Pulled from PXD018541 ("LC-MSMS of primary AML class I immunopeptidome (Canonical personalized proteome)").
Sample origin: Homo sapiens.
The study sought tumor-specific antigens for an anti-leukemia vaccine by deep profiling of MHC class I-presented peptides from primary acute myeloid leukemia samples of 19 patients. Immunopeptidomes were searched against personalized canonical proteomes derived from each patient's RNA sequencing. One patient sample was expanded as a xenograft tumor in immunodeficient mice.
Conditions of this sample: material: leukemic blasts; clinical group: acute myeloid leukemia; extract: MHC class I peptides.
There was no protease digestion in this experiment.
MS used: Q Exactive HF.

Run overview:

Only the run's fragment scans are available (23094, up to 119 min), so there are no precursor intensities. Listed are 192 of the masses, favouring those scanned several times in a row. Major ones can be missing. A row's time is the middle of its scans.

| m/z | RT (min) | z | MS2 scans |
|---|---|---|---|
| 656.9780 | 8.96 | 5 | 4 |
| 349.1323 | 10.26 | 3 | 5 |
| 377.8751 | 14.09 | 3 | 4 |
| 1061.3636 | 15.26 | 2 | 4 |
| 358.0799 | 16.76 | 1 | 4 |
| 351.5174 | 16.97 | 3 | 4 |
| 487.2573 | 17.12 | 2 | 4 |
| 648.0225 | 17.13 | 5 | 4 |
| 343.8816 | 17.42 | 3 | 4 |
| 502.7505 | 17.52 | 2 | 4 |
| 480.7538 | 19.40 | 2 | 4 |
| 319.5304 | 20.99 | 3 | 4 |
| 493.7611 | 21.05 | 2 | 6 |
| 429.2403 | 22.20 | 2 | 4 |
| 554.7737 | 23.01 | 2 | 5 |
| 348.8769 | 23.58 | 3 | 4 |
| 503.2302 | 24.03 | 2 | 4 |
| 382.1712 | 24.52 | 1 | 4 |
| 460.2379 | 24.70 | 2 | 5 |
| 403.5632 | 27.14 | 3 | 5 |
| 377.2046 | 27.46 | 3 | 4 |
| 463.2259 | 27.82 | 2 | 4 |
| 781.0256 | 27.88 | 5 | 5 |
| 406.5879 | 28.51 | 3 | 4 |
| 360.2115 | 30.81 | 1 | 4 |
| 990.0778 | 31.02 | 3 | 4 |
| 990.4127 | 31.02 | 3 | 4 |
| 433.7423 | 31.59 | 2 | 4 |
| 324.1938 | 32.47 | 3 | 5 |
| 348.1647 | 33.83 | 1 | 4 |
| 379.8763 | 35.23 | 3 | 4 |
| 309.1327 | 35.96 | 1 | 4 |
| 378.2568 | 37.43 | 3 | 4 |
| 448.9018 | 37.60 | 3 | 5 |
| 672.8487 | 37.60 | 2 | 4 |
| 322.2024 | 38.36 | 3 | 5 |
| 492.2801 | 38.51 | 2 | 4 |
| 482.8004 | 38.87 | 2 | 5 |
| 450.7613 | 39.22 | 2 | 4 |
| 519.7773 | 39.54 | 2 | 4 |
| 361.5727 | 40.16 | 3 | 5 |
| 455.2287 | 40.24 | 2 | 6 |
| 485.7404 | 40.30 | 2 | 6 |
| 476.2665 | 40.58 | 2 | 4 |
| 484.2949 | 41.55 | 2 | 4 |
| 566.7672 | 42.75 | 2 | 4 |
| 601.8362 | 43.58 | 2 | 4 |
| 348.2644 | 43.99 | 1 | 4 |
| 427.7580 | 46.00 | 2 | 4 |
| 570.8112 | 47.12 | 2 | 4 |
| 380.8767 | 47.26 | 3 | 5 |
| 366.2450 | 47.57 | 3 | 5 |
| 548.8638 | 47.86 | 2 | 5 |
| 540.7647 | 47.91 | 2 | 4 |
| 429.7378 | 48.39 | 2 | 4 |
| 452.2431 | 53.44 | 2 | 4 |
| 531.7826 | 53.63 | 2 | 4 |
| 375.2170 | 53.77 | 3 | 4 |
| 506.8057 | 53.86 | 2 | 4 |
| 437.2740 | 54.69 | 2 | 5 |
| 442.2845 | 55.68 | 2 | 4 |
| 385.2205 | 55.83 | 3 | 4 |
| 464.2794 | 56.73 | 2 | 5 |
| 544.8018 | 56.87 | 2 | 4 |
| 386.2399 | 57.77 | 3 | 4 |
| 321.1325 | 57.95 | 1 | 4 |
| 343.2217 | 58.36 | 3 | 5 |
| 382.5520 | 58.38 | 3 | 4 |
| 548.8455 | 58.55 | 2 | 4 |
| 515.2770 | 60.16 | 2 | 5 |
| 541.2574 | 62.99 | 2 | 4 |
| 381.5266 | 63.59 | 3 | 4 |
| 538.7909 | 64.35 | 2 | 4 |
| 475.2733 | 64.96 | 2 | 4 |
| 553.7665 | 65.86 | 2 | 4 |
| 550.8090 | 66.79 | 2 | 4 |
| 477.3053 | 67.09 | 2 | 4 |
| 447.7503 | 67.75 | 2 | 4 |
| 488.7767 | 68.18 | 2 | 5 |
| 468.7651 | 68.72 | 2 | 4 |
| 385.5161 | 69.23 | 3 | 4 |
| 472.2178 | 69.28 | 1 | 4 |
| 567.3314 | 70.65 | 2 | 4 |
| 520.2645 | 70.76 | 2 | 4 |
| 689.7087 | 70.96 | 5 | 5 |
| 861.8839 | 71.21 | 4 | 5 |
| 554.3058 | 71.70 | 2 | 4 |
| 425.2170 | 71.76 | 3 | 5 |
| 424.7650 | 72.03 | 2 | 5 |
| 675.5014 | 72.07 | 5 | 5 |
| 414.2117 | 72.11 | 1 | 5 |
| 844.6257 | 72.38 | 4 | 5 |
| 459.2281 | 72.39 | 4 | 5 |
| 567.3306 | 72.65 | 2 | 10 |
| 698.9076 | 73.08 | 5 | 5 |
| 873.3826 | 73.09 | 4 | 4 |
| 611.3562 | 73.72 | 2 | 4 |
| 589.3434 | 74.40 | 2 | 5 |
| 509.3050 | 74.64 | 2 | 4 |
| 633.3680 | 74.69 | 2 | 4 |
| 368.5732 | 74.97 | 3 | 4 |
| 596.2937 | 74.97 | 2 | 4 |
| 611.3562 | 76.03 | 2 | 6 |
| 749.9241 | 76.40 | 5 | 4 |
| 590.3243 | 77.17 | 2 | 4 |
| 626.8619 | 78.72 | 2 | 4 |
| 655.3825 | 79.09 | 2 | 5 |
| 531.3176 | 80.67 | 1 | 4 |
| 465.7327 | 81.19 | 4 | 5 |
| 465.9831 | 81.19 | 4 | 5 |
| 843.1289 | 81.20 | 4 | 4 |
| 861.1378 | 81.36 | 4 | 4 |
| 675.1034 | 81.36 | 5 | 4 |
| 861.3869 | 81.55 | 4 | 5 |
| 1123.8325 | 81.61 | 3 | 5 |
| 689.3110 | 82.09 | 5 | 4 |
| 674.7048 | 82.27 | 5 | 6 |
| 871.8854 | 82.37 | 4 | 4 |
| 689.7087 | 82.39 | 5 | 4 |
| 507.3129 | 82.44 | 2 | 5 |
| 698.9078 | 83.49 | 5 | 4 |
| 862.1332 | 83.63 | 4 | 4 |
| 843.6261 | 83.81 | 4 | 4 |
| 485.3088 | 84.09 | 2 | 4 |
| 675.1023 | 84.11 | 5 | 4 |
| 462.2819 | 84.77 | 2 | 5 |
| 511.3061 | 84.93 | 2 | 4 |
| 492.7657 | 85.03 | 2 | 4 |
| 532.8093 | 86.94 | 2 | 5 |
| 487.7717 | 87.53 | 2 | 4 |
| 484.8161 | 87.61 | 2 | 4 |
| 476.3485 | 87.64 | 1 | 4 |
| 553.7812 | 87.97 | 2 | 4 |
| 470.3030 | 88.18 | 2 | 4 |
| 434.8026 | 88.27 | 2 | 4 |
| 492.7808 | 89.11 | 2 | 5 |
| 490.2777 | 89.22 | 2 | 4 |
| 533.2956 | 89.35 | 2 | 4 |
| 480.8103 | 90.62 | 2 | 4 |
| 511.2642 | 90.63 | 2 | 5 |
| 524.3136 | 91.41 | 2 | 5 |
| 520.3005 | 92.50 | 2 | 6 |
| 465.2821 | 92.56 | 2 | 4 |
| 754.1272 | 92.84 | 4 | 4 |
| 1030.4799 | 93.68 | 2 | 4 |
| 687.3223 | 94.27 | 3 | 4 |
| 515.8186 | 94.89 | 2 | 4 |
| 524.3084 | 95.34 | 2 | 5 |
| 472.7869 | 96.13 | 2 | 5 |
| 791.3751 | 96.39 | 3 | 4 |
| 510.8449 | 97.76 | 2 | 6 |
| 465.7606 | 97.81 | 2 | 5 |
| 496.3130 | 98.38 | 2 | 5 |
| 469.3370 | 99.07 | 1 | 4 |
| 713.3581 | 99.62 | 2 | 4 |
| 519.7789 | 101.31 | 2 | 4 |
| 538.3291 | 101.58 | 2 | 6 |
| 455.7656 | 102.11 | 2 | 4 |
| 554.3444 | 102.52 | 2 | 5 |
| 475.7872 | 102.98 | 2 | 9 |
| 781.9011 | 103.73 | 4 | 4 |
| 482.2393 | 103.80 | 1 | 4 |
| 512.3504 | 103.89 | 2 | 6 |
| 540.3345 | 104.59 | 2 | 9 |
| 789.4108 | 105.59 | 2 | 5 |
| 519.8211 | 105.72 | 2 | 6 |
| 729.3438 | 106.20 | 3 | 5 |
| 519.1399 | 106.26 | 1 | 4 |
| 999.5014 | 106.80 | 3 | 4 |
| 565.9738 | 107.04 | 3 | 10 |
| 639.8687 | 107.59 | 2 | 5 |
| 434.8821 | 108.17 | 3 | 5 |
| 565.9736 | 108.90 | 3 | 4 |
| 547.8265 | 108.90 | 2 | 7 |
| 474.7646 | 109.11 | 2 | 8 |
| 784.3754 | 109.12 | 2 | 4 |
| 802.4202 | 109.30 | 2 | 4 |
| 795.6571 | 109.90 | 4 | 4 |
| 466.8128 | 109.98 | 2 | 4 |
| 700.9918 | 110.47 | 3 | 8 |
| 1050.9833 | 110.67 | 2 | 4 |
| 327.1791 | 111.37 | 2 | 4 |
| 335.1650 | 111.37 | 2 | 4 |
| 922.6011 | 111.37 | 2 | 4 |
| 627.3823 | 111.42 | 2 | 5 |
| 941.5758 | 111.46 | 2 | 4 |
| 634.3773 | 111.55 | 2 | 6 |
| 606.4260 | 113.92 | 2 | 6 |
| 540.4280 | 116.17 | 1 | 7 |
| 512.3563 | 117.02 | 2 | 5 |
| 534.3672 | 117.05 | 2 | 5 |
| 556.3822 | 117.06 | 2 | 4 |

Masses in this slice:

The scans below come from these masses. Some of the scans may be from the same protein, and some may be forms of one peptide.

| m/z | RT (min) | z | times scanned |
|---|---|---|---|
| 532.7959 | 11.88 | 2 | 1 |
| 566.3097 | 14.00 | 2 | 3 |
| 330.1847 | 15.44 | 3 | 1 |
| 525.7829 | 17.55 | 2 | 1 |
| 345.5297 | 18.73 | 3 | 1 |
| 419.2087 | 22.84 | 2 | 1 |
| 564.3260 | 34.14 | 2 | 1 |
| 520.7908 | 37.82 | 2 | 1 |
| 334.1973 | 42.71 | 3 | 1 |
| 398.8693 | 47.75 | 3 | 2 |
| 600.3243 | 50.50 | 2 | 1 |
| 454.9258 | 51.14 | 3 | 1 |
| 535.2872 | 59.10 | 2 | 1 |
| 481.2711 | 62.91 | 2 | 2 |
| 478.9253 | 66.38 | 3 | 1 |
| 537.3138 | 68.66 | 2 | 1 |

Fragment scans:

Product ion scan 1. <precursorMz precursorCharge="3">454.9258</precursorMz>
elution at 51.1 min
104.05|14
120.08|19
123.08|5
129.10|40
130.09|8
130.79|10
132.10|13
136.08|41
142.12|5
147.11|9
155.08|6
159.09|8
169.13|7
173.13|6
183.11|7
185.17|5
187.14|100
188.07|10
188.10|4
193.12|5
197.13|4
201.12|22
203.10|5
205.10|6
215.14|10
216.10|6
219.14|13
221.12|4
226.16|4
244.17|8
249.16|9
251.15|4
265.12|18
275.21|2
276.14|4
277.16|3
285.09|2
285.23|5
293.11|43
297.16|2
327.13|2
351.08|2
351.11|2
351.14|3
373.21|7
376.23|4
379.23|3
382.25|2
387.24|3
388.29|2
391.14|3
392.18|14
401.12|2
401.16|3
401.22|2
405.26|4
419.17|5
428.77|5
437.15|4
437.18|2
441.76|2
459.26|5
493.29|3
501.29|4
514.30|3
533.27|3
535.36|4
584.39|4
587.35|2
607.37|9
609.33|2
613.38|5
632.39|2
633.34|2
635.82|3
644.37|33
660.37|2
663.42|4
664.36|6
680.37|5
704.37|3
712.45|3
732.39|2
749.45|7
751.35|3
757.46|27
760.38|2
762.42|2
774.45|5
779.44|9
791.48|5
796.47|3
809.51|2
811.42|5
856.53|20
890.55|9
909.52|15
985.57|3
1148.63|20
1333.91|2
Sequences that fit:
  TIYEVIGKSQPK, 0.99
Annotation: 147.11 is y1, 244.17 is y2, 459.26 is y4, 587.35 is y5, 644.37 is y6, 757.46 is y7, 379.23 is y7^2, 856.53 is y8, 428.77 is y8^2, 985.57 is y9, 493.29 is y9^2, 1148.63 is y10, 215.14 is b2, 129.10 is y1-H2O, 130.09 is y1-NH3, 226.16 is y2-H2O, 197.13 is b2-H2O, 187.14 is a2, 392.18 is YEV internal, 401.22 is GKSQ internal, 136.08 is Imm-Y

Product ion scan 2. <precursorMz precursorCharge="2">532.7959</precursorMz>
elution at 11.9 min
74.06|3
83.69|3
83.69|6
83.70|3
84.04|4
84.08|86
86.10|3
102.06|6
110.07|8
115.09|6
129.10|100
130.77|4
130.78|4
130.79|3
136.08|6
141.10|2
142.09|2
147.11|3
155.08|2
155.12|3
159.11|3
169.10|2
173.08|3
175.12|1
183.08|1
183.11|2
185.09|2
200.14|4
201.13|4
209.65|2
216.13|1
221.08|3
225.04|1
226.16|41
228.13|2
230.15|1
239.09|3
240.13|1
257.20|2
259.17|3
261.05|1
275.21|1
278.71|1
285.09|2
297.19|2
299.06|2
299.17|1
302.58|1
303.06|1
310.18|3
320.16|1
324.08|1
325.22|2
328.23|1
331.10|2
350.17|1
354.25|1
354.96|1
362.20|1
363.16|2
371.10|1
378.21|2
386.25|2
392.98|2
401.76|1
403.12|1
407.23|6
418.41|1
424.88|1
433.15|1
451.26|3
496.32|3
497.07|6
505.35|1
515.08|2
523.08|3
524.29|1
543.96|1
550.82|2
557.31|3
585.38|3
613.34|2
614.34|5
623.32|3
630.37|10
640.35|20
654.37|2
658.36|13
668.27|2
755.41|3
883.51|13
Sequences that fit:
  KTRGNTPKY, 0.90
Annotation: 310.18 is y2, 407.23 is y3, 230.15 is b2, 386.25 is b3, 557.31 is b5, 658.36 is b6, 755.41 is b7, 378.21 is b7^2, 883.51 is b8, 640.35 is b6-H2O, 630.37 is a6, 524.29 is prec-NH3^2, 74.06 is Imm-T, 84.08 is Imm-K-NH3, 136.08 is Imm-Y

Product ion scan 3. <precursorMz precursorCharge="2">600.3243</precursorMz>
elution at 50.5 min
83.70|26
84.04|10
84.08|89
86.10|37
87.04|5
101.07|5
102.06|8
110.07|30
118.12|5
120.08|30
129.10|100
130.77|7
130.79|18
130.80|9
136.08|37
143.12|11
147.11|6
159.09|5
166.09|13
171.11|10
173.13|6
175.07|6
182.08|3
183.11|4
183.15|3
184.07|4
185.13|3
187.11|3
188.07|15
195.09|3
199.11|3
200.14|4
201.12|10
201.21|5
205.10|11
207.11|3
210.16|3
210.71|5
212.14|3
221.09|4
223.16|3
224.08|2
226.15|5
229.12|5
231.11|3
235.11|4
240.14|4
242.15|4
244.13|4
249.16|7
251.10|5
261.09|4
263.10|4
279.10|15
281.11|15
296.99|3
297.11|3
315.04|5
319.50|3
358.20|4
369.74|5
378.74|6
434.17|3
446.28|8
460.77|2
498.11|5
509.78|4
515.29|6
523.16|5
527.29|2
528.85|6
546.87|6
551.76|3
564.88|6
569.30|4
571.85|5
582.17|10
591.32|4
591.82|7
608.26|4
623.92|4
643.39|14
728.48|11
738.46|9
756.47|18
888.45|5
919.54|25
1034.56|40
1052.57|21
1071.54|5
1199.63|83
Sequences that fit:
  KTREKLYDF, 0.99
Annotation: 166.09 is y1, 281.11 is y2, 1071.54 is y8, 515.29 is b4, 643.39 is b5, 756.47 is b6, 378.74 is b6^2, 919.54 is b7, 1034.56 is b8, 263.10 is y2-H2O, 212.14 is b2-H2O, 738.46 is b6-H2O, 369.74 is b6-H2O^2, 728.48 is a6, 591.32 is prec-H2O^2, 591.82 is prec-NH3^2, 84.04 is Imm-E-H2O, 84.08 is Imm-K-NH3, 86.10 is Imm-L/I, 102.06 is Imm-E, 120.08 is Imm-F, 136.08 is Imm-Y

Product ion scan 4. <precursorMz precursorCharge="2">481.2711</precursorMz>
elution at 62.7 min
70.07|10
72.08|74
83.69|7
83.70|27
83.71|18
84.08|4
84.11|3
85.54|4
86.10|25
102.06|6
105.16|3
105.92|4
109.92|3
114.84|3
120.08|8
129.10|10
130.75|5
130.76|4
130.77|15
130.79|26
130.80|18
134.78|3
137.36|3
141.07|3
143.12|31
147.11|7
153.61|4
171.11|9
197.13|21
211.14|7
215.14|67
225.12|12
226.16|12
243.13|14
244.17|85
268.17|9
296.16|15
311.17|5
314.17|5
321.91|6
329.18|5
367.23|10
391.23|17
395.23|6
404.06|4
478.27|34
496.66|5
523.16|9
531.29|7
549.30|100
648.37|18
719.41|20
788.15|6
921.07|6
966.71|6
Sequences that fit:
  ELAVASFPK, 0.99
Annotation: 147.11 is y1, 244.17 is y2, 391.23 is y3, 478.27 is y4, 549.30 is y5, 648.37 is y6, 719.41 is y7, 243.13 is b2, 314.17 is b3, 129.10 is y1-H2O, 226.16 is y2-H2O, 531.29 is y5-H2O, 225.12 is b2-H2O, 296.16 is b3-H2O, 395.23 is b4-H2O, 102.06 is a1, 215.14 is a2, 143.12 is AV-CO internal, 171.11 is AV internal, 329.18 is AVAS internal, 70.07 is Imm-P, 72.08 is Imm-V, 84.08 is Imm-K-NH3, 86.10 is Imm-L/I, 120.08 is Imm-F

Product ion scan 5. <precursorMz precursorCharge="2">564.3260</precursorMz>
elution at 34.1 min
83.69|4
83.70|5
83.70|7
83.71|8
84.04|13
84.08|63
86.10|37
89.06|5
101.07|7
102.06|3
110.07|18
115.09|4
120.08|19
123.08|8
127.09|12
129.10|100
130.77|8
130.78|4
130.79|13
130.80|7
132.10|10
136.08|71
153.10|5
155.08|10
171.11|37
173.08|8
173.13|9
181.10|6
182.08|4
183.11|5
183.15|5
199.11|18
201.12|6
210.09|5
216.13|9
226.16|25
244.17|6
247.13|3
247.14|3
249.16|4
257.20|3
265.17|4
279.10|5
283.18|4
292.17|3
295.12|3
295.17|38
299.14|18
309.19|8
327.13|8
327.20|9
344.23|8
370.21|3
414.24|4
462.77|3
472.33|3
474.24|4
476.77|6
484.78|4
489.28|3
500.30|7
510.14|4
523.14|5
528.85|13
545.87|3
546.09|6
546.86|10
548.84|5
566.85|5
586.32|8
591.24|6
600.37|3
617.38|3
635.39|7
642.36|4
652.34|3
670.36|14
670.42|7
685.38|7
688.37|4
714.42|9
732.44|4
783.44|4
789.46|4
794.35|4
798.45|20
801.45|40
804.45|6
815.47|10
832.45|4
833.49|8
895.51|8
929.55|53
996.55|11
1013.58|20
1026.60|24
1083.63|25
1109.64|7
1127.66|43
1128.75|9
Sequences that fit:
  TPKSKKYYL, 0.99
Annotation: 132.10 is y1, 295.17 is y2, 586.32 is y4, 714.42 is y5, 801.45 is y6, 929.55 is y7, 1026.60 is y8, 199.11 is b2, 327.20 is b3, 414.24 is b4, 670.42 is b6, 833.49 is b7, 996.55 is b8, 783.44 is y6-H2O, 181.10 is b2-H2O, 309.19 is b3-H2O, 815.47 is b7-H2O, 171.11 is a2, 344.23 is KSK internal, 472.33 is KSKK internal, 732.44 is PKSKKY internal, 84.08 is Imm-K-NH3, 86.10 is Imm-L/I, 136.08 is Imm-Y

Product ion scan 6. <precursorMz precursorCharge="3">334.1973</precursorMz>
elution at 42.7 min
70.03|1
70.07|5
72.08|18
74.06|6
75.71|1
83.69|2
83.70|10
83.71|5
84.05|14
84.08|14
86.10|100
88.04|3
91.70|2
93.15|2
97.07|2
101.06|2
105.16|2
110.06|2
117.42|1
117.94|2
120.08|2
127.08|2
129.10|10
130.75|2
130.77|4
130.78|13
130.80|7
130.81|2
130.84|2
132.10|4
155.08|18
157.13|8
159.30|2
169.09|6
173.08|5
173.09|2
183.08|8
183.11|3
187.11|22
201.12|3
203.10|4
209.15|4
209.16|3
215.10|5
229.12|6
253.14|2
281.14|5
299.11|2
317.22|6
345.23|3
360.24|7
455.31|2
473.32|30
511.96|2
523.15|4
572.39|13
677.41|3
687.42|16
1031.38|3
Sequences that fit:
  EALDVIRGK, 0.99
Annotation: 74.06 is y1^2, 360.24 is y3, 473.32 is y4, 572.39 is y5, 687.42 is y6, 129.10 is y1-H2O, 187.11 is y2-NH3, 455.31 is y4-H2O, 183.08 is b2-H2O, 173.09 is a2, 201.12 is LD-CO internal, 215.10 is DV internal, 229.12 is LD internal, 72.08 is Imm-V, 84.05 is Imm-E-H2O, 84.08 is Imm-K-NH3, 86.10 is Imm-L/I, 88.04 is Imm-D

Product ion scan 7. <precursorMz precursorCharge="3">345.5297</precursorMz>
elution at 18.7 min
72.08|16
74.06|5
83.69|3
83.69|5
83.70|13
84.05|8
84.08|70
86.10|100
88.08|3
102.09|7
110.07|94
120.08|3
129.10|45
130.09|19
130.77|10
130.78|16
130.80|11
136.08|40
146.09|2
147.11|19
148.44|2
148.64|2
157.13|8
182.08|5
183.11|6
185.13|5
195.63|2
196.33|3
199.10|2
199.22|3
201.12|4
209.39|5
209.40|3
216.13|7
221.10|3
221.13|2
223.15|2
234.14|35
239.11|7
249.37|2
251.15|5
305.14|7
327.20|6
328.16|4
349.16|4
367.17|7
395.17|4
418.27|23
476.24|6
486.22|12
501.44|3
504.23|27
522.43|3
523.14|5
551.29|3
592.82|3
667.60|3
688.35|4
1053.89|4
Sequences that fit:
  HTQHLAISK, 0.99
Annotation: 147.11 is y1, 74.06 is y1^2, 234.14 is y2, 418.27 is y4, 239.11 is b2, 367.17 is b3, 504.23 is b4, 688.35 is b6, 129.10 is y1-H2O, 130.09 is y1-NH3, 216.13 is y2-H2O, 201.12 is y4-NH3^2, 221.10 is b2-H2O, 349.16 is b3-H2O, 486.22 is b4-H2O, 476.24 is a4, 157.13 is LA-CO internal, 185.13 is LA internal, 223.15 is HL-CO internal, 251.15 is HL internal, 84.05 is Imm-Q-NH3, 84.08 is Imm-K-NH3, 86.10 is Imm-L/I, 110.07 is Imm-H

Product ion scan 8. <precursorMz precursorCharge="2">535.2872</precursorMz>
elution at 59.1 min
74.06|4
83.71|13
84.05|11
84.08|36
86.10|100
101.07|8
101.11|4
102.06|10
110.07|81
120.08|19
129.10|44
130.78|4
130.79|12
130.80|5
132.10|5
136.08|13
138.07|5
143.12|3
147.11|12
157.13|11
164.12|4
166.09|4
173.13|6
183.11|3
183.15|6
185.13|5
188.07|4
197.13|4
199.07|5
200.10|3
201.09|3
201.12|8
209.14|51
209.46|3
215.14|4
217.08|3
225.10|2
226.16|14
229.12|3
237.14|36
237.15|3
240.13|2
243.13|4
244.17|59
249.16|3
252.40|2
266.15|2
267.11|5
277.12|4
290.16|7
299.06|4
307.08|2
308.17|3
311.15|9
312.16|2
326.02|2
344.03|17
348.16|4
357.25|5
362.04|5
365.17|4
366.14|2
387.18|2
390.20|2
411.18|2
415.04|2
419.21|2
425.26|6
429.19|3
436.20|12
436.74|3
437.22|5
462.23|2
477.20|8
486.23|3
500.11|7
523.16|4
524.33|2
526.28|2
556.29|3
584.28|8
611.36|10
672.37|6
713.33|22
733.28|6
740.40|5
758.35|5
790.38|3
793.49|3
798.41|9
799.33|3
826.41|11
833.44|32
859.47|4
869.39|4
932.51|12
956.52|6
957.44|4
Sequences that fit:
  HVAEFELPK, 0.99
Annotation: 147.11 is y1, 244.17 is y2, 357.25 is y3, 833.44 is y7, 932.51 is y8, 237.14 is b2, 308.17 is b3, 437.22 is b4, 584.28 is b5, 713.33 is b6, 826.41 is b7, 129.10 is y1-H2O, 226.16 is y2-H2O, 290.16 is b3-H2O, 419.21 is b4-H2O, 348.16 is b6-H2O^2, 209.14 is a2, 556.29 is a5, 798.41 is a7, 526.28 is prec-H2O^2, 201.09 is AE internal, 215.14 is EL-CO internal, 243.13 is EL internal, 277.12 is EF internal, 390.20 is FEL internal, 477.20 is AEFE internal, 84.05 is Imm-E-H2O, 84.08 is Imm-K-NH3, 86.10 is Imm-L/I, 101.11 is Imm-K, 102.06 is Imm-E, 110.07 is Imm-H, 120.08 is Imm-F

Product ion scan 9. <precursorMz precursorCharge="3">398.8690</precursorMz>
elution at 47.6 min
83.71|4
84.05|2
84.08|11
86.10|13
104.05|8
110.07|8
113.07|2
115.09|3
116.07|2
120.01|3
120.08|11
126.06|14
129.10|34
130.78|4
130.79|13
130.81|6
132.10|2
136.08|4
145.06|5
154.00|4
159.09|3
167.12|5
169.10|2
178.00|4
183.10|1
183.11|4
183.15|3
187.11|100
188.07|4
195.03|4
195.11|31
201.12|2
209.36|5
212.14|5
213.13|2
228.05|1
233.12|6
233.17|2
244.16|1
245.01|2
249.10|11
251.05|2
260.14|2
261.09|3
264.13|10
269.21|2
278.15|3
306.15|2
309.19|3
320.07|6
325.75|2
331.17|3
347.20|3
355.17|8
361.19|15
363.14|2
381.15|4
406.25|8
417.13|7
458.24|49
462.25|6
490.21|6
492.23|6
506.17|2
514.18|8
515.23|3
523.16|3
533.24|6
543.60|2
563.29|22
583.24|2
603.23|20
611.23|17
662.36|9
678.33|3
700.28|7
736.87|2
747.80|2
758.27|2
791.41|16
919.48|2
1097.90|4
Sequences that fit:
  SGMKEVTRTW, 0.90
Annotation: 306.15 is y2, 462.25 is y3, 563.29 is y4, 662.36 is y5, 791.41 is y6, 145.06 is b2, 533.24 is b5, 515.23 is b5-H2O, 84.05 is Imm-E-H2O, 84.08 is Imm-K-NH3, 104.05 is Imm-M, 159.09 is Imm-W

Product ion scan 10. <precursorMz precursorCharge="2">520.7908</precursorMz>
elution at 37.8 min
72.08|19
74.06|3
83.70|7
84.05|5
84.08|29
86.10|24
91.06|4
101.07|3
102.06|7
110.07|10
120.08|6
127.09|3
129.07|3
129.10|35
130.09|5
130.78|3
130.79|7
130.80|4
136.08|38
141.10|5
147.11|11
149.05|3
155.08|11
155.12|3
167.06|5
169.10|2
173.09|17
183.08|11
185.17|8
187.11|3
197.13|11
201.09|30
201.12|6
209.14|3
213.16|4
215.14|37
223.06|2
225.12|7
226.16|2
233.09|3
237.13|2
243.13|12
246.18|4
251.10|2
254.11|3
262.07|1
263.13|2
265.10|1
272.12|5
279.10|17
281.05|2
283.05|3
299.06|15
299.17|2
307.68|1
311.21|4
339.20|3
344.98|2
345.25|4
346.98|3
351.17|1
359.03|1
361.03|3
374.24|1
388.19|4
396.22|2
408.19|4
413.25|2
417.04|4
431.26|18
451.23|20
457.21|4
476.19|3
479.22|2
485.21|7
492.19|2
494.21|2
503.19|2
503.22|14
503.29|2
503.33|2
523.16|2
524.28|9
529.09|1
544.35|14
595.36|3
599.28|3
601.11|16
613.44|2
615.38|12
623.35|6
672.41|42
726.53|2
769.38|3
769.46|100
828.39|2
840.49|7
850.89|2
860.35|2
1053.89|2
Sequences that fit:
  EAAPGALGQVK, 0.99
Annotation: 147.11 is y1, 246.18 is y2, 374.24 is y3, 431.26 is y4, 544.35 is y5, 615.38 is y6, 672.41 is y7, 769.46 is y8, 840.49 is y9, 201.09 is b2, 272.12 is b3, 129.10 is y1-H2O, 130.09 is y1-NH3, 413.25 is y4-H2O, 183.08 is b2-H2O, 254.11 is b3-H2O, 351.17 is b4-H2O, 408.19 is b5-H2O, 479.22 is b6-H2O, 102.06 is a1, 173.09 is a2, 127.09 is PG-CO internal, 129.07 is GA internal, 141.10 is AP-CO internal, 155.08 is PG internal, 169.10 is AP internal, 299.17 is LGQ internal, 339.20 is PGAL internal, 396.22 is PGALG internal, 524.28 is PGALGQ internal, 72.08 is Imm-V, 84.05 is Imm-E-H2O, 84.08 is Imm-K-NH3, 86.10 is Imm-L/I, 101.07 is Imm-Q

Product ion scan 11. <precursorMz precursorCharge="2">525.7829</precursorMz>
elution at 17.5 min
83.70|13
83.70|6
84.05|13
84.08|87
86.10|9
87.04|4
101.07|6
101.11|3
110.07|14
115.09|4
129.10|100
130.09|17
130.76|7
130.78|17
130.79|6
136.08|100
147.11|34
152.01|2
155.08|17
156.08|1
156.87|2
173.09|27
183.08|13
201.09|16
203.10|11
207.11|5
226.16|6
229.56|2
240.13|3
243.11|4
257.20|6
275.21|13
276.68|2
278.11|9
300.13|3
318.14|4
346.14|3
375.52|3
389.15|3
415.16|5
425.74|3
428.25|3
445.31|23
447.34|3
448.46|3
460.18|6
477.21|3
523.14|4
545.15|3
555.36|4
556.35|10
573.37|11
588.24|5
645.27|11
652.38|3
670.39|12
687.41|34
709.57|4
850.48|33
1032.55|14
Sequences that fit:
  EAYNQGLKK, 0.99
Annotation: 147.11 is y1, 275.21 is y2, 445.31 is y4, 573.37 is y5, 687.41 is y6, 850.48 is y7, 425.74 is y7^2, 201.09 is b2, 129.10 is y1-H2O, 130.09 is y1-NH3, 257.20 is y2-H2O, 556.35 is y5-NH3, 670.39 is y6-NH3, 183.08 is b2-H2O, 346.14 is b3-H2O, 460.18 is b4-H2O, 588.24 is b5-H2O, 645.27 is b6-H2O, 173.09 is a2, 243.11 is NQ internal, 278.11 is YN internal, 300.13 is NQG internal, 477.21 is AYNQ internal, 84.05 is Imm-E-H2O, 84.08 is Imm-K-NH3, 86.10 is Imm-L/I, 101.07 is Imm-Q, 101.11 is Imm-K, 136.08 is Imm-Y

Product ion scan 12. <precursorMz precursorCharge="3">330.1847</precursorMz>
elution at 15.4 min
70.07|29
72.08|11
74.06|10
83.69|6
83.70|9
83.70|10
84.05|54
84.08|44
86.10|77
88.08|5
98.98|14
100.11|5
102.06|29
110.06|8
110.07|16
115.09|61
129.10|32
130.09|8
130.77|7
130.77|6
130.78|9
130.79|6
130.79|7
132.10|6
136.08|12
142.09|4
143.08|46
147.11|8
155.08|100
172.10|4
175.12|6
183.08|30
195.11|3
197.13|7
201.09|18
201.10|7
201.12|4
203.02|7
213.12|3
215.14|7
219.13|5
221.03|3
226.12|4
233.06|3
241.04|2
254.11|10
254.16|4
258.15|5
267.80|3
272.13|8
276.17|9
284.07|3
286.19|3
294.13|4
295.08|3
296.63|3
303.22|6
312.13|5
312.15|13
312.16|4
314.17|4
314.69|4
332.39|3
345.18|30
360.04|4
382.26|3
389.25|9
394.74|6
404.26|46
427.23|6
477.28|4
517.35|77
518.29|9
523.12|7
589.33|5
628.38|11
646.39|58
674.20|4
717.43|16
Sequences that fit:
  EAAAEITRK, 0.99
Annotation: 147.11 is y1, 74.06 is y1^2, 303.22 is y2, 404.26 is y3, 517.35 is y4, 646.39 is y5, 717.43 is y6, 394.74 is y7^2, 201.09 is b2, 272.13 is b3, 129.10 is y1-H2O, 130.09 is y1-NH3, 286.19 is y2-NH3, 628.38 is y5-H2O, 314.69 is y5-H2O^2, 183.08 is b2-H2O, 254.11 is b3-H2O, 102.06 is a1, 314.17 is AEI internal, 84.05 is Imm-E-H2O, 84.08 is Imm-K-NH3, 86.10 is Imm-L/I

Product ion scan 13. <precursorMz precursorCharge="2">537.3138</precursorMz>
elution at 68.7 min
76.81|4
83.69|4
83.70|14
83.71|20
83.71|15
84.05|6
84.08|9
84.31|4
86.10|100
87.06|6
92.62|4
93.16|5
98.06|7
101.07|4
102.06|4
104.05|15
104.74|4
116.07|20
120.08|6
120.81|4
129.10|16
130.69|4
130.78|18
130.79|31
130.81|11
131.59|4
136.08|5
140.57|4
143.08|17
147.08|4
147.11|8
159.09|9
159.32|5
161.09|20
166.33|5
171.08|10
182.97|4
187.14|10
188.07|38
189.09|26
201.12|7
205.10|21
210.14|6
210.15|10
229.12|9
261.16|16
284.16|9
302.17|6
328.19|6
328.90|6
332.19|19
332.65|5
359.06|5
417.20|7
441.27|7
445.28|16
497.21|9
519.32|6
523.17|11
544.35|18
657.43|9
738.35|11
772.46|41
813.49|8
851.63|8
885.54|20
Sequences that fit:
  STLDIVLANK, 0.99
Annotation: 147.11 is y1, 261.16 is y2, 332.19 is y3, 445.28 is y4, 544.35 is y5, 657.43 is y6, 772.46 is y7, 885.54 is y8, 189.09 is b2, 302.17 is b3, 417.20 is b4, 129.10 is y1-H2O, 171.08 is b2-H2O, 284.16 is b3-H2O, 161.09 is a2, 201.12 is LD-CO internal, 229.12 is LD internal, 328.19 is DIV internal, 441.27 is LDIV internal, 84.08 is Imm-K-NH3, 86.10 is Imm-L/I, 87.06 is Imm-N

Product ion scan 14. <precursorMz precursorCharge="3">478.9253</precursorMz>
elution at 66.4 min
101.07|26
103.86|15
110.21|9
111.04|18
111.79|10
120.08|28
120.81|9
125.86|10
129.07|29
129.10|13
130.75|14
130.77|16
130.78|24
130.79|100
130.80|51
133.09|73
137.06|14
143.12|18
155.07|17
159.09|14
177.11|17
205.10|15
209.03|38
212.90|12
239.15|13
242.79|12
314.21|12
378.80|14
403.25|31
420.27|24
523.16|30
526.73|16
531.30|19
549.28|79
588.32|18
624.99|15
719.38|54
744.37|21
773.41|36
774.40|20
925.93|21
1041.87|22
Sequences that fit:
  RVFQGQGLSTRW, 0.99
Annotation: 205.10 is y1, 549.28 is y4, 719.38 is y6, 403.25 is b3, 531.30 is b4, 588.32 is b5, 773.41 is b7, 239.15 is b2-NH3, 101.07 is Imm-Q, 120.08 is Imm-F, 159.09 is Imm-W

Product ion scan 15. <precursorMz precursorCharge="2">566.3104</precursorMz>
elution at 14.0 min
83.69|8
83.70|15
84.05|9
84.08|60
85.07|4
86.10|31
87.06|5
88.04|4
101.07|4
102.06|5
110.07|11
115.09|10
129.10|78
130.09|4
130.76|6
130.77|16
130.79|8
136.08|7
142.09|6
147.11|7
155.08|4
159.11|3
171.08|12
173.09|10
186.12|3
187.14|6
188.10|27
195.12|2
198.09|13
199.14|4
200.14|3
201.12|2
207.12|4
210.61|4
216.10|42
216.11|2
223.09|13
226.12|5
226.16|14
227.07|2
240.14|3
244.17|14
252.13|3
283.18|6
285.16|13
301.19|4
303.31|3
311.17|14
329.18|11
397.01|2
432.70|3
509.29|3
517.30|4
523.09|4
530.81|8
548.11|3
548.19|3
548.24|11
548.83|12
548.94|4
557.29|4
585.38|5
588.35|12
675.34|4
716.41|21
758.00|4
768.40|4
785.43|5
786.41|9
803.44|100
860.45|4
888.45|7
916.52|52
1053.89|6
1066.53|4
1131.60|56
Sequences that fit: none found

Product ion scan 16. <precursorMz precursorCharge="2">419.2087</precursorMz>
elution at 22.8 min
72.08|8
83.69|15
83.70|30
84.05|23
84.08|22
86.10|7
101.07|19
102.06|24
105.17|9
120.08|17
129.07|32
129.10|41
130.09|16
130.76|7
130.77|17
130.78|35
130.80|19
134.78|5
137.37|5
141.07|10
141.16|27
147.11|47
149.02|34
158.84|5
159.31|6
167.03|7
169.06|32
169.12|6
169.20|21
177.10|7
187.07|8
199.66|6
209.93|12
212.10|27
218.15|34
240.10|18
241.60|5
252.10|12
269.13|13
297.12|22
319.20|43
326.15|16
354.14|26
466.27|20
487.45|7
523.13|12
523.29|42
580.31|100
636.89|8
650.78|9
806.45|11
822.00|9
Sequences that fit:
  EGAGGFTAK, 0.99
Annotation: 147.11 is y1, 218.15 is y2, 319.20 is y3, 466.27 is y4, 523.29 is y5, 580.31 is y6, 187.07 is b2, 129.10 is y1-H2O, 130.09 is y1-NH3, 169.06 is b2-H2O, 240.10 is b3-H2O, 297.12 is b4-H2O, 354.14 is b5-H2O, 102.06 is a1, 101.07 is GA-CO internal, 129.07 is GA internal, 84.05 is Imm-E-H2O, 84.08 is Imm-K-NH3, 120.08 is Imm-F

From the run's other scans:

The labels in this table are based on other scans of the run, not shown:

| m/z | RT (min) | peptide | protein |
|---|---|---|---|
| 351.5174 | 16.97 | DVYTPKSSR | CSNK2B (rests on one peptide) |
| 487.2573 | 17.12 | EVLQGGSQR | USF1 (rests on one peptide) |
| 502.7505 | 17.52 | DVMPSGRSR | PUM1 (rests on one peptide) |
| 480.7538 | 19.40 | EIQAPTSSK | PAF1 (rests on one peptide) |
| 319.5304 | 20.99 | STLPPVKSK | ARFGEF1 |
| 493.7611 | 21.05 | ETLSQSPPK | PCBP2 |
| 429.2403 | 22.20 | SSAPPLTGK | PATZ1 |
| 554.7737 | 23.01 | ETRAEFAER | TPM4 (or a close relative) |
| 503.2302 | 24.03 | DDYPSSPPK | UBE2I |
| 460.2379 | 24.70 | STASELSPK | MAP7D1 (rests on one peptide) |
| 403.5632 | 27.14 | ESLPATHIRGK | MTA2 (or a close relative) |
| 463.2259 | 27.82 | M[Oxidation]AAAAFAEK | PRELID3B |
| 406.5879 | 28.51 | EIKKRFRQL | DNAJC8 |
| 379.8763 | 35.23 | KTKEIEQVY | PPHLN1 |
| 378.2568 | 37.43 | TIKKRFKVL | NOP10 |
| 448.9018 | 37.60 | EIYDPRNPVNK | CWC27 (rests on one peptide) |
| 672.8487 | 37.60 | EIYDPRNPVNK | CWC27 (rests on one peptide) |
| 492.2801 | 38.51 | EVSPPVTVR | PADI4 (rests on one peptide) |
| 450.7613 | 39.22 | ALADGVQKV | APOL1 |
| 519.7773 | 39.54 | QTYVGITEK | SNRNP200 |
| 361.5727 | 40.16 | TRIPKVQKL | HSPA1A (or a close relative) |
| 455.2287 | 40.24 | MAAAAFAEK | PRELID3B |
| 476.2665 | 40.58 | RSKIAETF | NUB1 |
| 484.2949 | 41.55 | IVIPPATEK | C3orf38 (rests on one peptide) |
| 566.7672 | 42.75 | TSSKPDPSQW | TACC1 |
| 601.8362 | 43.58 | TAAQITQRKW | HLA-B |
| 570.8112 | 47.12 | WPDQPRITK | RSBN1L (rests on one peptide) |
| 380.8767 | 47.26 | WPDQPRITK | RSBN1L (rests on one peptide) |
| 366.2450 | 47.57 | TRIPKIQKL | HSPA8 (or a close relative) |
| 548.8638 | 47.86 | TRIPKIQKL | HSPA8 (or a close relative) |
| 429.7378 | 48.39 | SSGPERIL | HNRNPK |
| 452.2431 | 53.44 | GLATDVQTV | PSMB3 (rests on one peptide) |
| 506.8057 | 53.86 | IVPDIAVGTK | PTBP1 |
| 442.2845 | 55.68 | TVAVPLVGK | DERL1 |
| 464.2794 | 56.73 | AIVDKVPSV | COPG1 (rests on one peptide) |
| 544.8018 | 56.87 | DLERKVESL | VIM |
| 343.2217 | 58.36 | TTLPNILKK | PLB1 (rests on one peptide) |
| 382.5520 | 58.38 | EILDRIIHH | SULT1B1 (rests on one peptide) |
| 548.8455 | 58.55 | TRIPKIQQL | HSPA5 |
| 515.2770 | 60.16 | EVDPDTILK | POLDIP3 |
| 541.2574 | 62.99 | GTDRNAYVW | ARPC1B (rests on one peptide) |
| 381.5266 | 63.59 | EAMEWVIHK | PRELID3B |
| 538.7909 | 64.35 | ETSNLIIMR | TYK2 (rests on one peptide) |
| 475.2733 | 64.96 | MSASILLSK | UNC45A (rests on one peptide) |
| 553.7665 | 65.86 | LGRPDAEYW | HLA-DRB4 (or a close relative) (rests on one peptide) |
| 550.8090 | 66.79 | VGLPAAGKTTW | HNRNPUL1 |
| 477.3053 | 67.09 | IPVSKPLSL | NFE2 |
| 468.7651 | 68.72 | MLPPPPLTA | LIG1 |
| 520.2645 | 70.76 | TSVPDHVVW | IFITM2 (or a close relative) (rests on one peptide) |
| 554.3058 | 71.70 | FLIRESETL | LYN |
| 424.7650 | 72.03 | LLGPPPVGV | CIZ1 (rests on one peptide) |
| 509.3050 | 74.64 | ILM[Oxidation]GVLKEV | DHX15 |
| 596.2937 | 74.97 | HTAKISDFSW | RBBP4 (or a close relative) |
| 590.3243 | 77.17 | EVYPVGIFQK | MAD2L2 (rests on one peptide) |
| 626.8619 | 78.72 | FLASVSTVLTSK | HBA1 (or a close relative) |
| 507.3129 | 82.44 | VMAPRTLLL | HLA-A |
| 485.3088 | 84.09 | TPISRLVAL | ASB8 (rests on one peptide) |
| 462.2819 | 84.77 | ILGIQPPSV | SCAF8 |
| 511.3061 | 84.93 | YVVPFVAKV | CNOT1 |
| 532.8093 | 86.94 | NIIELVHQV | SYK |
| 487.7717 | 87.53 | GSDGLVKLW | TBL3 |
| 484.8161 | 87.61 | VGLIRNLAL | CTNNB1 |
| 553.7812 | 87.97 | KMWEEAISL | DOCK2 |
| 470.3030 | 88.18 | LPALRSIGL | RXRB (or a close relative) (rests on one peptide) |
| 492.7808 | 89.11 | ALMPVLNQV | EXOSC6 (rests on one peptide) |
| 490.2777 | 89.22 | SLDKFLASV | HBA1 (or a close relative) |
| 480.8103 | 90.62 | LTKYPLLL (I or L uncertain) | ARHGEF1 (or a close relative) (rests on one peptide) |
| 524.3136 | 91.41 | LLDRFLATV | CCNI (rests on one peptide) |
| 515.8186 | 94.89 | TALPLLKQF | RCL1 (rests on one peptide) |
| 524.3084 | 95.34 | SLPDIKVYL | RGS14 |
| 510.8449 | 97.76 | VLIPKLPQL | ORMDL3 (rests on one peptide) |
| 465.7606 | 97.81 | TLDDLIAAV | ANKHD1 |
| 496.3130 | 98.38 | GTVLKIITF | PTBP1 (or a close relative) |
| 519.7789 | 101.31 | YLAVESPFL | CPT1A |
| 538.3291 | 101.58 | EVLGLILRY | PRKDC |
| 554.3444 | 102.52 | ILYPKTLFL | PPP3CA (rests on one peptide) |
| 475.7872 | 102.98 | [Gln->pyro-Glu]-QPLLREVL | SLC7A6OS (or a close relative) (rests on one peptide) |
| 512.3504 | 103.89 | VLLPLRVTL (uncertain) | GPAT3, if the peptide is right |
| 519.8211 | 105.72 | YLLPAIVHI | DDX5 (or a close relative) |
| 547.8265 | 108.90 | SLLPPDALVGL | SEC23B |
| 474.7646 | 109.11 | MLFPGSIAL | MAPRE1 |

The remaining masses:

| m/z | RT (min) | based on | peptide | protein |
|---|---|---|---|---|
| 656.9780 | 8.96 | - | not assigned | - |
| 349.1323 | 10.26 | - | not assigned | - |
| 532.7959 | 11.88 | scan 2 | KTRGNTPKY | NOP56 |
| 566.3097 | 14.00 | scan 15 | not assigned | - |
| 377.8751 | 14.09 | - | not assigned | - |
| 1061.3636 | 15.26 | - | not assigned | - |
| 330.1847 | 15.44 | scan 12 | EAAAEITRK | NOP56 |
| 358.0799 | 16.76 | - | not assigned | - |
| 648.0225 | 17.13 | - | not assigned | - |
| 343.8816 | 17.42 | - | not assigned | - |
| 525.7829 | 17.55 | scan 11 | EAYNQGLKK | PRPF6 |
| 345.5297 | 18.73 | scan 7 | HTQHLAISK | TMEM38B |
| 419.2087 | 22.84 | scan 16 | EGAGGFTAK | DGCR8 |
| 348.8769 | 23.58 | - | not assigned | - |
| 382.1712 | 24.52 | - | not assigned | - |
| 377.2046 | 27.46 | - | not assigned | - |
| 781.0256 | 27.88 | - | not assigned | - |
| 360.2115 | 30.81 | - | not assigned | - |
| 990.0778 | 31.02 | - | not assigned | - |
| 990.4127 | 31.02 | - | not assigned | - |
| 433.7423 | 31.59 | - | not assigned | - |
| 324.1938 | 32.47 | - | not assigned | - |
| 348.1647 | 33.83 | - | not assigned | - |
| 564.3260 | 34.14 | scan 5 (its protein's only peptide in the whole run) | TPKSKKYYL | THRAP3 (rests on one peptide) |
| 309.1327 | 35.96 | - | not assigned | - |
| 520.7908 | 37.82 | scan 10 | EAAPGALGQVK | DGCR8 |
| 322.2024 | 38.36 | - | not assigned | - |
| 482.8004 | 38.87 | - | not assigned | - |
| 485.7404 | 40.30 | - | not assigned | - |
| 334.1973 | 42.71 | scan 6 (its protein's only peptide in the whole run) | EALDVIRGK | NAA25 (rests on one peptide) |
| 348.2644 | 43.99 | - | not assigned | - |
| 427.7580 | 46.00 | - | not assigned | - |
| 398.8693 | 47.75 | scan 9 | SGMKEVTRTW | TMEM38B |
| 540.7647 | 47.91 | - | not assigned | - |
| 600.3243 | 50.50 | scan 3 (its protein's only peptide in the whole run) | KTREKLYDF | INPP5D (rests on one peptide) |
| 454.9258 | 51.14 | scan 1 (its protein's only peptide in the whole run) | TIYEVIGKSQPK | CD244 (rests on one peptide) |
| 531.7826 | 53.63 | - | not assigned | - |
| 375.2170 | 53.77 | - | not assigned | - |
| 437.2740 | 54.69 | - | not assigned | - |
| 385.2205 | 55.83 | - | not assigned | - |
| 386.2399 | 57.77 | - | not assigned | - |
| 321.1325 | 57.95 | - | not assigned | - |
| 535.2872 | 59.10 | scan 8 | HVAEFELPK | IGBP1 |
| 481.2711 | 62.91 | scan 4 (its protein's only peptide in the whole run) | ELAVASFPK | COX7A2 (rests on one peptide) |
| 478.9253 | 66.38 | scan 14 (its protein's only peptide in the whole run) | RVFQGQGLSTRW | ADGRE5 (rests on one peptide) |
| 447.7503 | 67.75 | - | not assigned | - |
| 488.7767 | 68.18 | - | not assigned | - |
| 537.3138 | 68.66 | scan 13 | STLDIVLANK | RRM1 |
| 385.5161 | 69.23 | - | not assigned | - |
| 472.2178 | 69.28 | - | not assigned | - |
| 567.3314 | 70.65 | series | probably a PEG-type polymer or detergent, in a series 44.026 Da apart in neutral mass | - |
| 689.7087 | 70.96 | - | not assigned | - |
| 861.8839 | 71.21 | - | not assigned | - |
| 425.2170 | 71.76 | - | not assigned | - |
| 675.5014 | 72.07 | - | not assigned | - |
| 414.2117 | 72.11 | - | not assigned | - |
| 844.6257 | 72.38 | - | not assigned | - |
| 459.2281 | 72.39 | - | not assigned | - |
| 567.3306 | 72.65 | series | probably a PEG-type polymer or detergent, in a series 44.026 Da apart in neutral mass | - |
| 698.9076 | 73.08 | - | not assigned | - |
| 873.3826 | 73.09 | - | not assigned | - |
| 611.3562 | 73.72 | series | probably a PEG-type polymer or detergent, in a series 44.026 Da apart in neutral mass | - |
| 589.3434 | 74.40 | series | probably a PEG-type polymer or detergent, in a series 44.026 Da apart in neutral mass | - |
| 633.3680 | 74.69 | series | probably a PEG-type polymer or detergent, in a series 44.026 Da apart in neutral mass | - |
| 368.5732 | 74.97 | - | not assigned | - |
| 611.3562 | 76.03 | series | probably a PEG-type polymer or detergent, in a series 44.026 Da apart in neutral mass | - |
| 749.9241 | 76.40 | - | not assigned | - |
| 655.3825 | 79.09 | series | probably a PEG-type polymer or detergent, in a series 44.026 Da apart in neutral mass | - |
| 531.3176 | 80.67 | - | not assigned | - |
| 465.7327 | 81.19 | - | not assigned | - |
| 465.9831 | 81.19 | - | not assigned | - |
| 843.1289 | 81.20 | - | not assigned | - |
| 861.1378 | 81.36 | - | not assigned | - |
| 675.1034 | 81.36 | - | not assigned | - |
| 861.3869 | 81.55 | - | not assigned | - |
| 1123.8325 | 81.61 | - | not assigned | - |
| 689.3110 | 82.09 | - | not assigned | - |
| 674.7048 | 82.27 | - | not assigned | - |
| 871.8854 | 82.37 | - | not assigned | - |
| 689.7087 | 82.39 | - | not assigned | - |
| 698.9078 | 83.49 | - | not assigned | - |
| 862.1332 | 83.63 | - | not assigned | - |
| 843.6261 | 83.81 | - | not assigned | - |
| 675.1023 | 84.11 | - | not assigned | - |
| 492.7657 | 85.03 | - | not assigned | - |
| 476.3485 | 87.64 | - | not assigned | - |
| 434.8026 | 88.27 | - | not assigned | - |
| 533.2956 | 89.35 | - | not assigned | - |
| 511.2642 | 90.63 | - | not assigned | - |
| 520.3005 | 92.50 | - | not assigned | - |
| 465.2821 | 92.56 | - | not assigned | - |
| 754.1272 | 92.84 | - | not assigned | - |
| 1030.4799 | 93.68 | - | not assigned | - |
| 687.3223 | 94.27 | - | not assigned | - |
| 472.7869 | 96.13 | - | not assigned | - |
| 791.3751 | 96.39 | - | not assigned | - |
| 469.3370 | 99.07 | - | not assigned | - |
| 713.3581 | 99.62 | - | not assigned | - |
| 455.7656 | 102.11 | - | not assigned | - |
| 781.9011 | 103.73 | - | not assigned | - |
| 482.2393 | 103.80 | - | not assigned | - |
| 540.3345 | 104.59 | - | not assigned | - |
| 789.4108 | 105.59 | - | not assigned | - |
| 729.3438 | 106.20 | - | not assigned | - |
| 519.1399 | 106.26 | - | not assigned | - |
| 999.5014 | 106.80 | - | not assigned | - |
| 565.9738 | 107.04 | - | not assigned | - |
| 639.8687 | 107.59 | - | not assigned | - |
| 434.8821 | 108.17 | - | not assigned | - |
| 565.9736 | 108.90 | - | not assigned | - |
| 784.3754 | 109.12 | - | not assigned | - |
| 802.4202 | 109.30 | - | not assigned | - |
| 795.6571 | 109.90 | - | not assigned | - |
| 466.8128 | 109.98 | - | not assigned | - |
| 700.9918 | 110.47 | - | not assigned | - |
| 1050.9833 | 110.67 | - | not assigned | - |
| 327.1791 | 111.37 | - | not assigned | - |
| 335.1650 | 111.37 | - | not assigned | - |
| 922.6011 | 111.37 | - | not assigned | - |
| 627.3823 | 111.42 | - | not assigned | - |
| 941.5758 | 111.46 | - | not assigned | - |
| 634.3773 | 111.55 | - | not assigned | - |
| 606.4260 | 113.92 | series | probably a PEG-type polymer or detergent, in a series 44.026 Da apart in neutral mass | - |
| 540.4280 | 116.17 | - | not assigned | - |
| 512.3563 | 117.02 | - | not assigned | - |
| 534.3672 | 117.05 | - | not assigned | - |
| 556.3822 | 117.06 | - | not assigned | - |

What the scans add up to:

- Scans 2 and 12: 2 peptides of Nucleolar protein 56 (NOP56, O00567). These scans cover residues 340-348 and 430-438 of its 594 residues.
- Scans 7 and 9: 2 peptides of Trimeric intracellular cation channel type B (TMEM38B, Q9NVV0). These scans cover residues 115-124 and 197-205 of its 291 residues.
- Scans 10 and 16: 2 peptides of Microprocessor complex subunit DGCR8 (DGCR8, Q8WYQ5). These scans cover residues 214-222 and 414-424 of its 773 residues.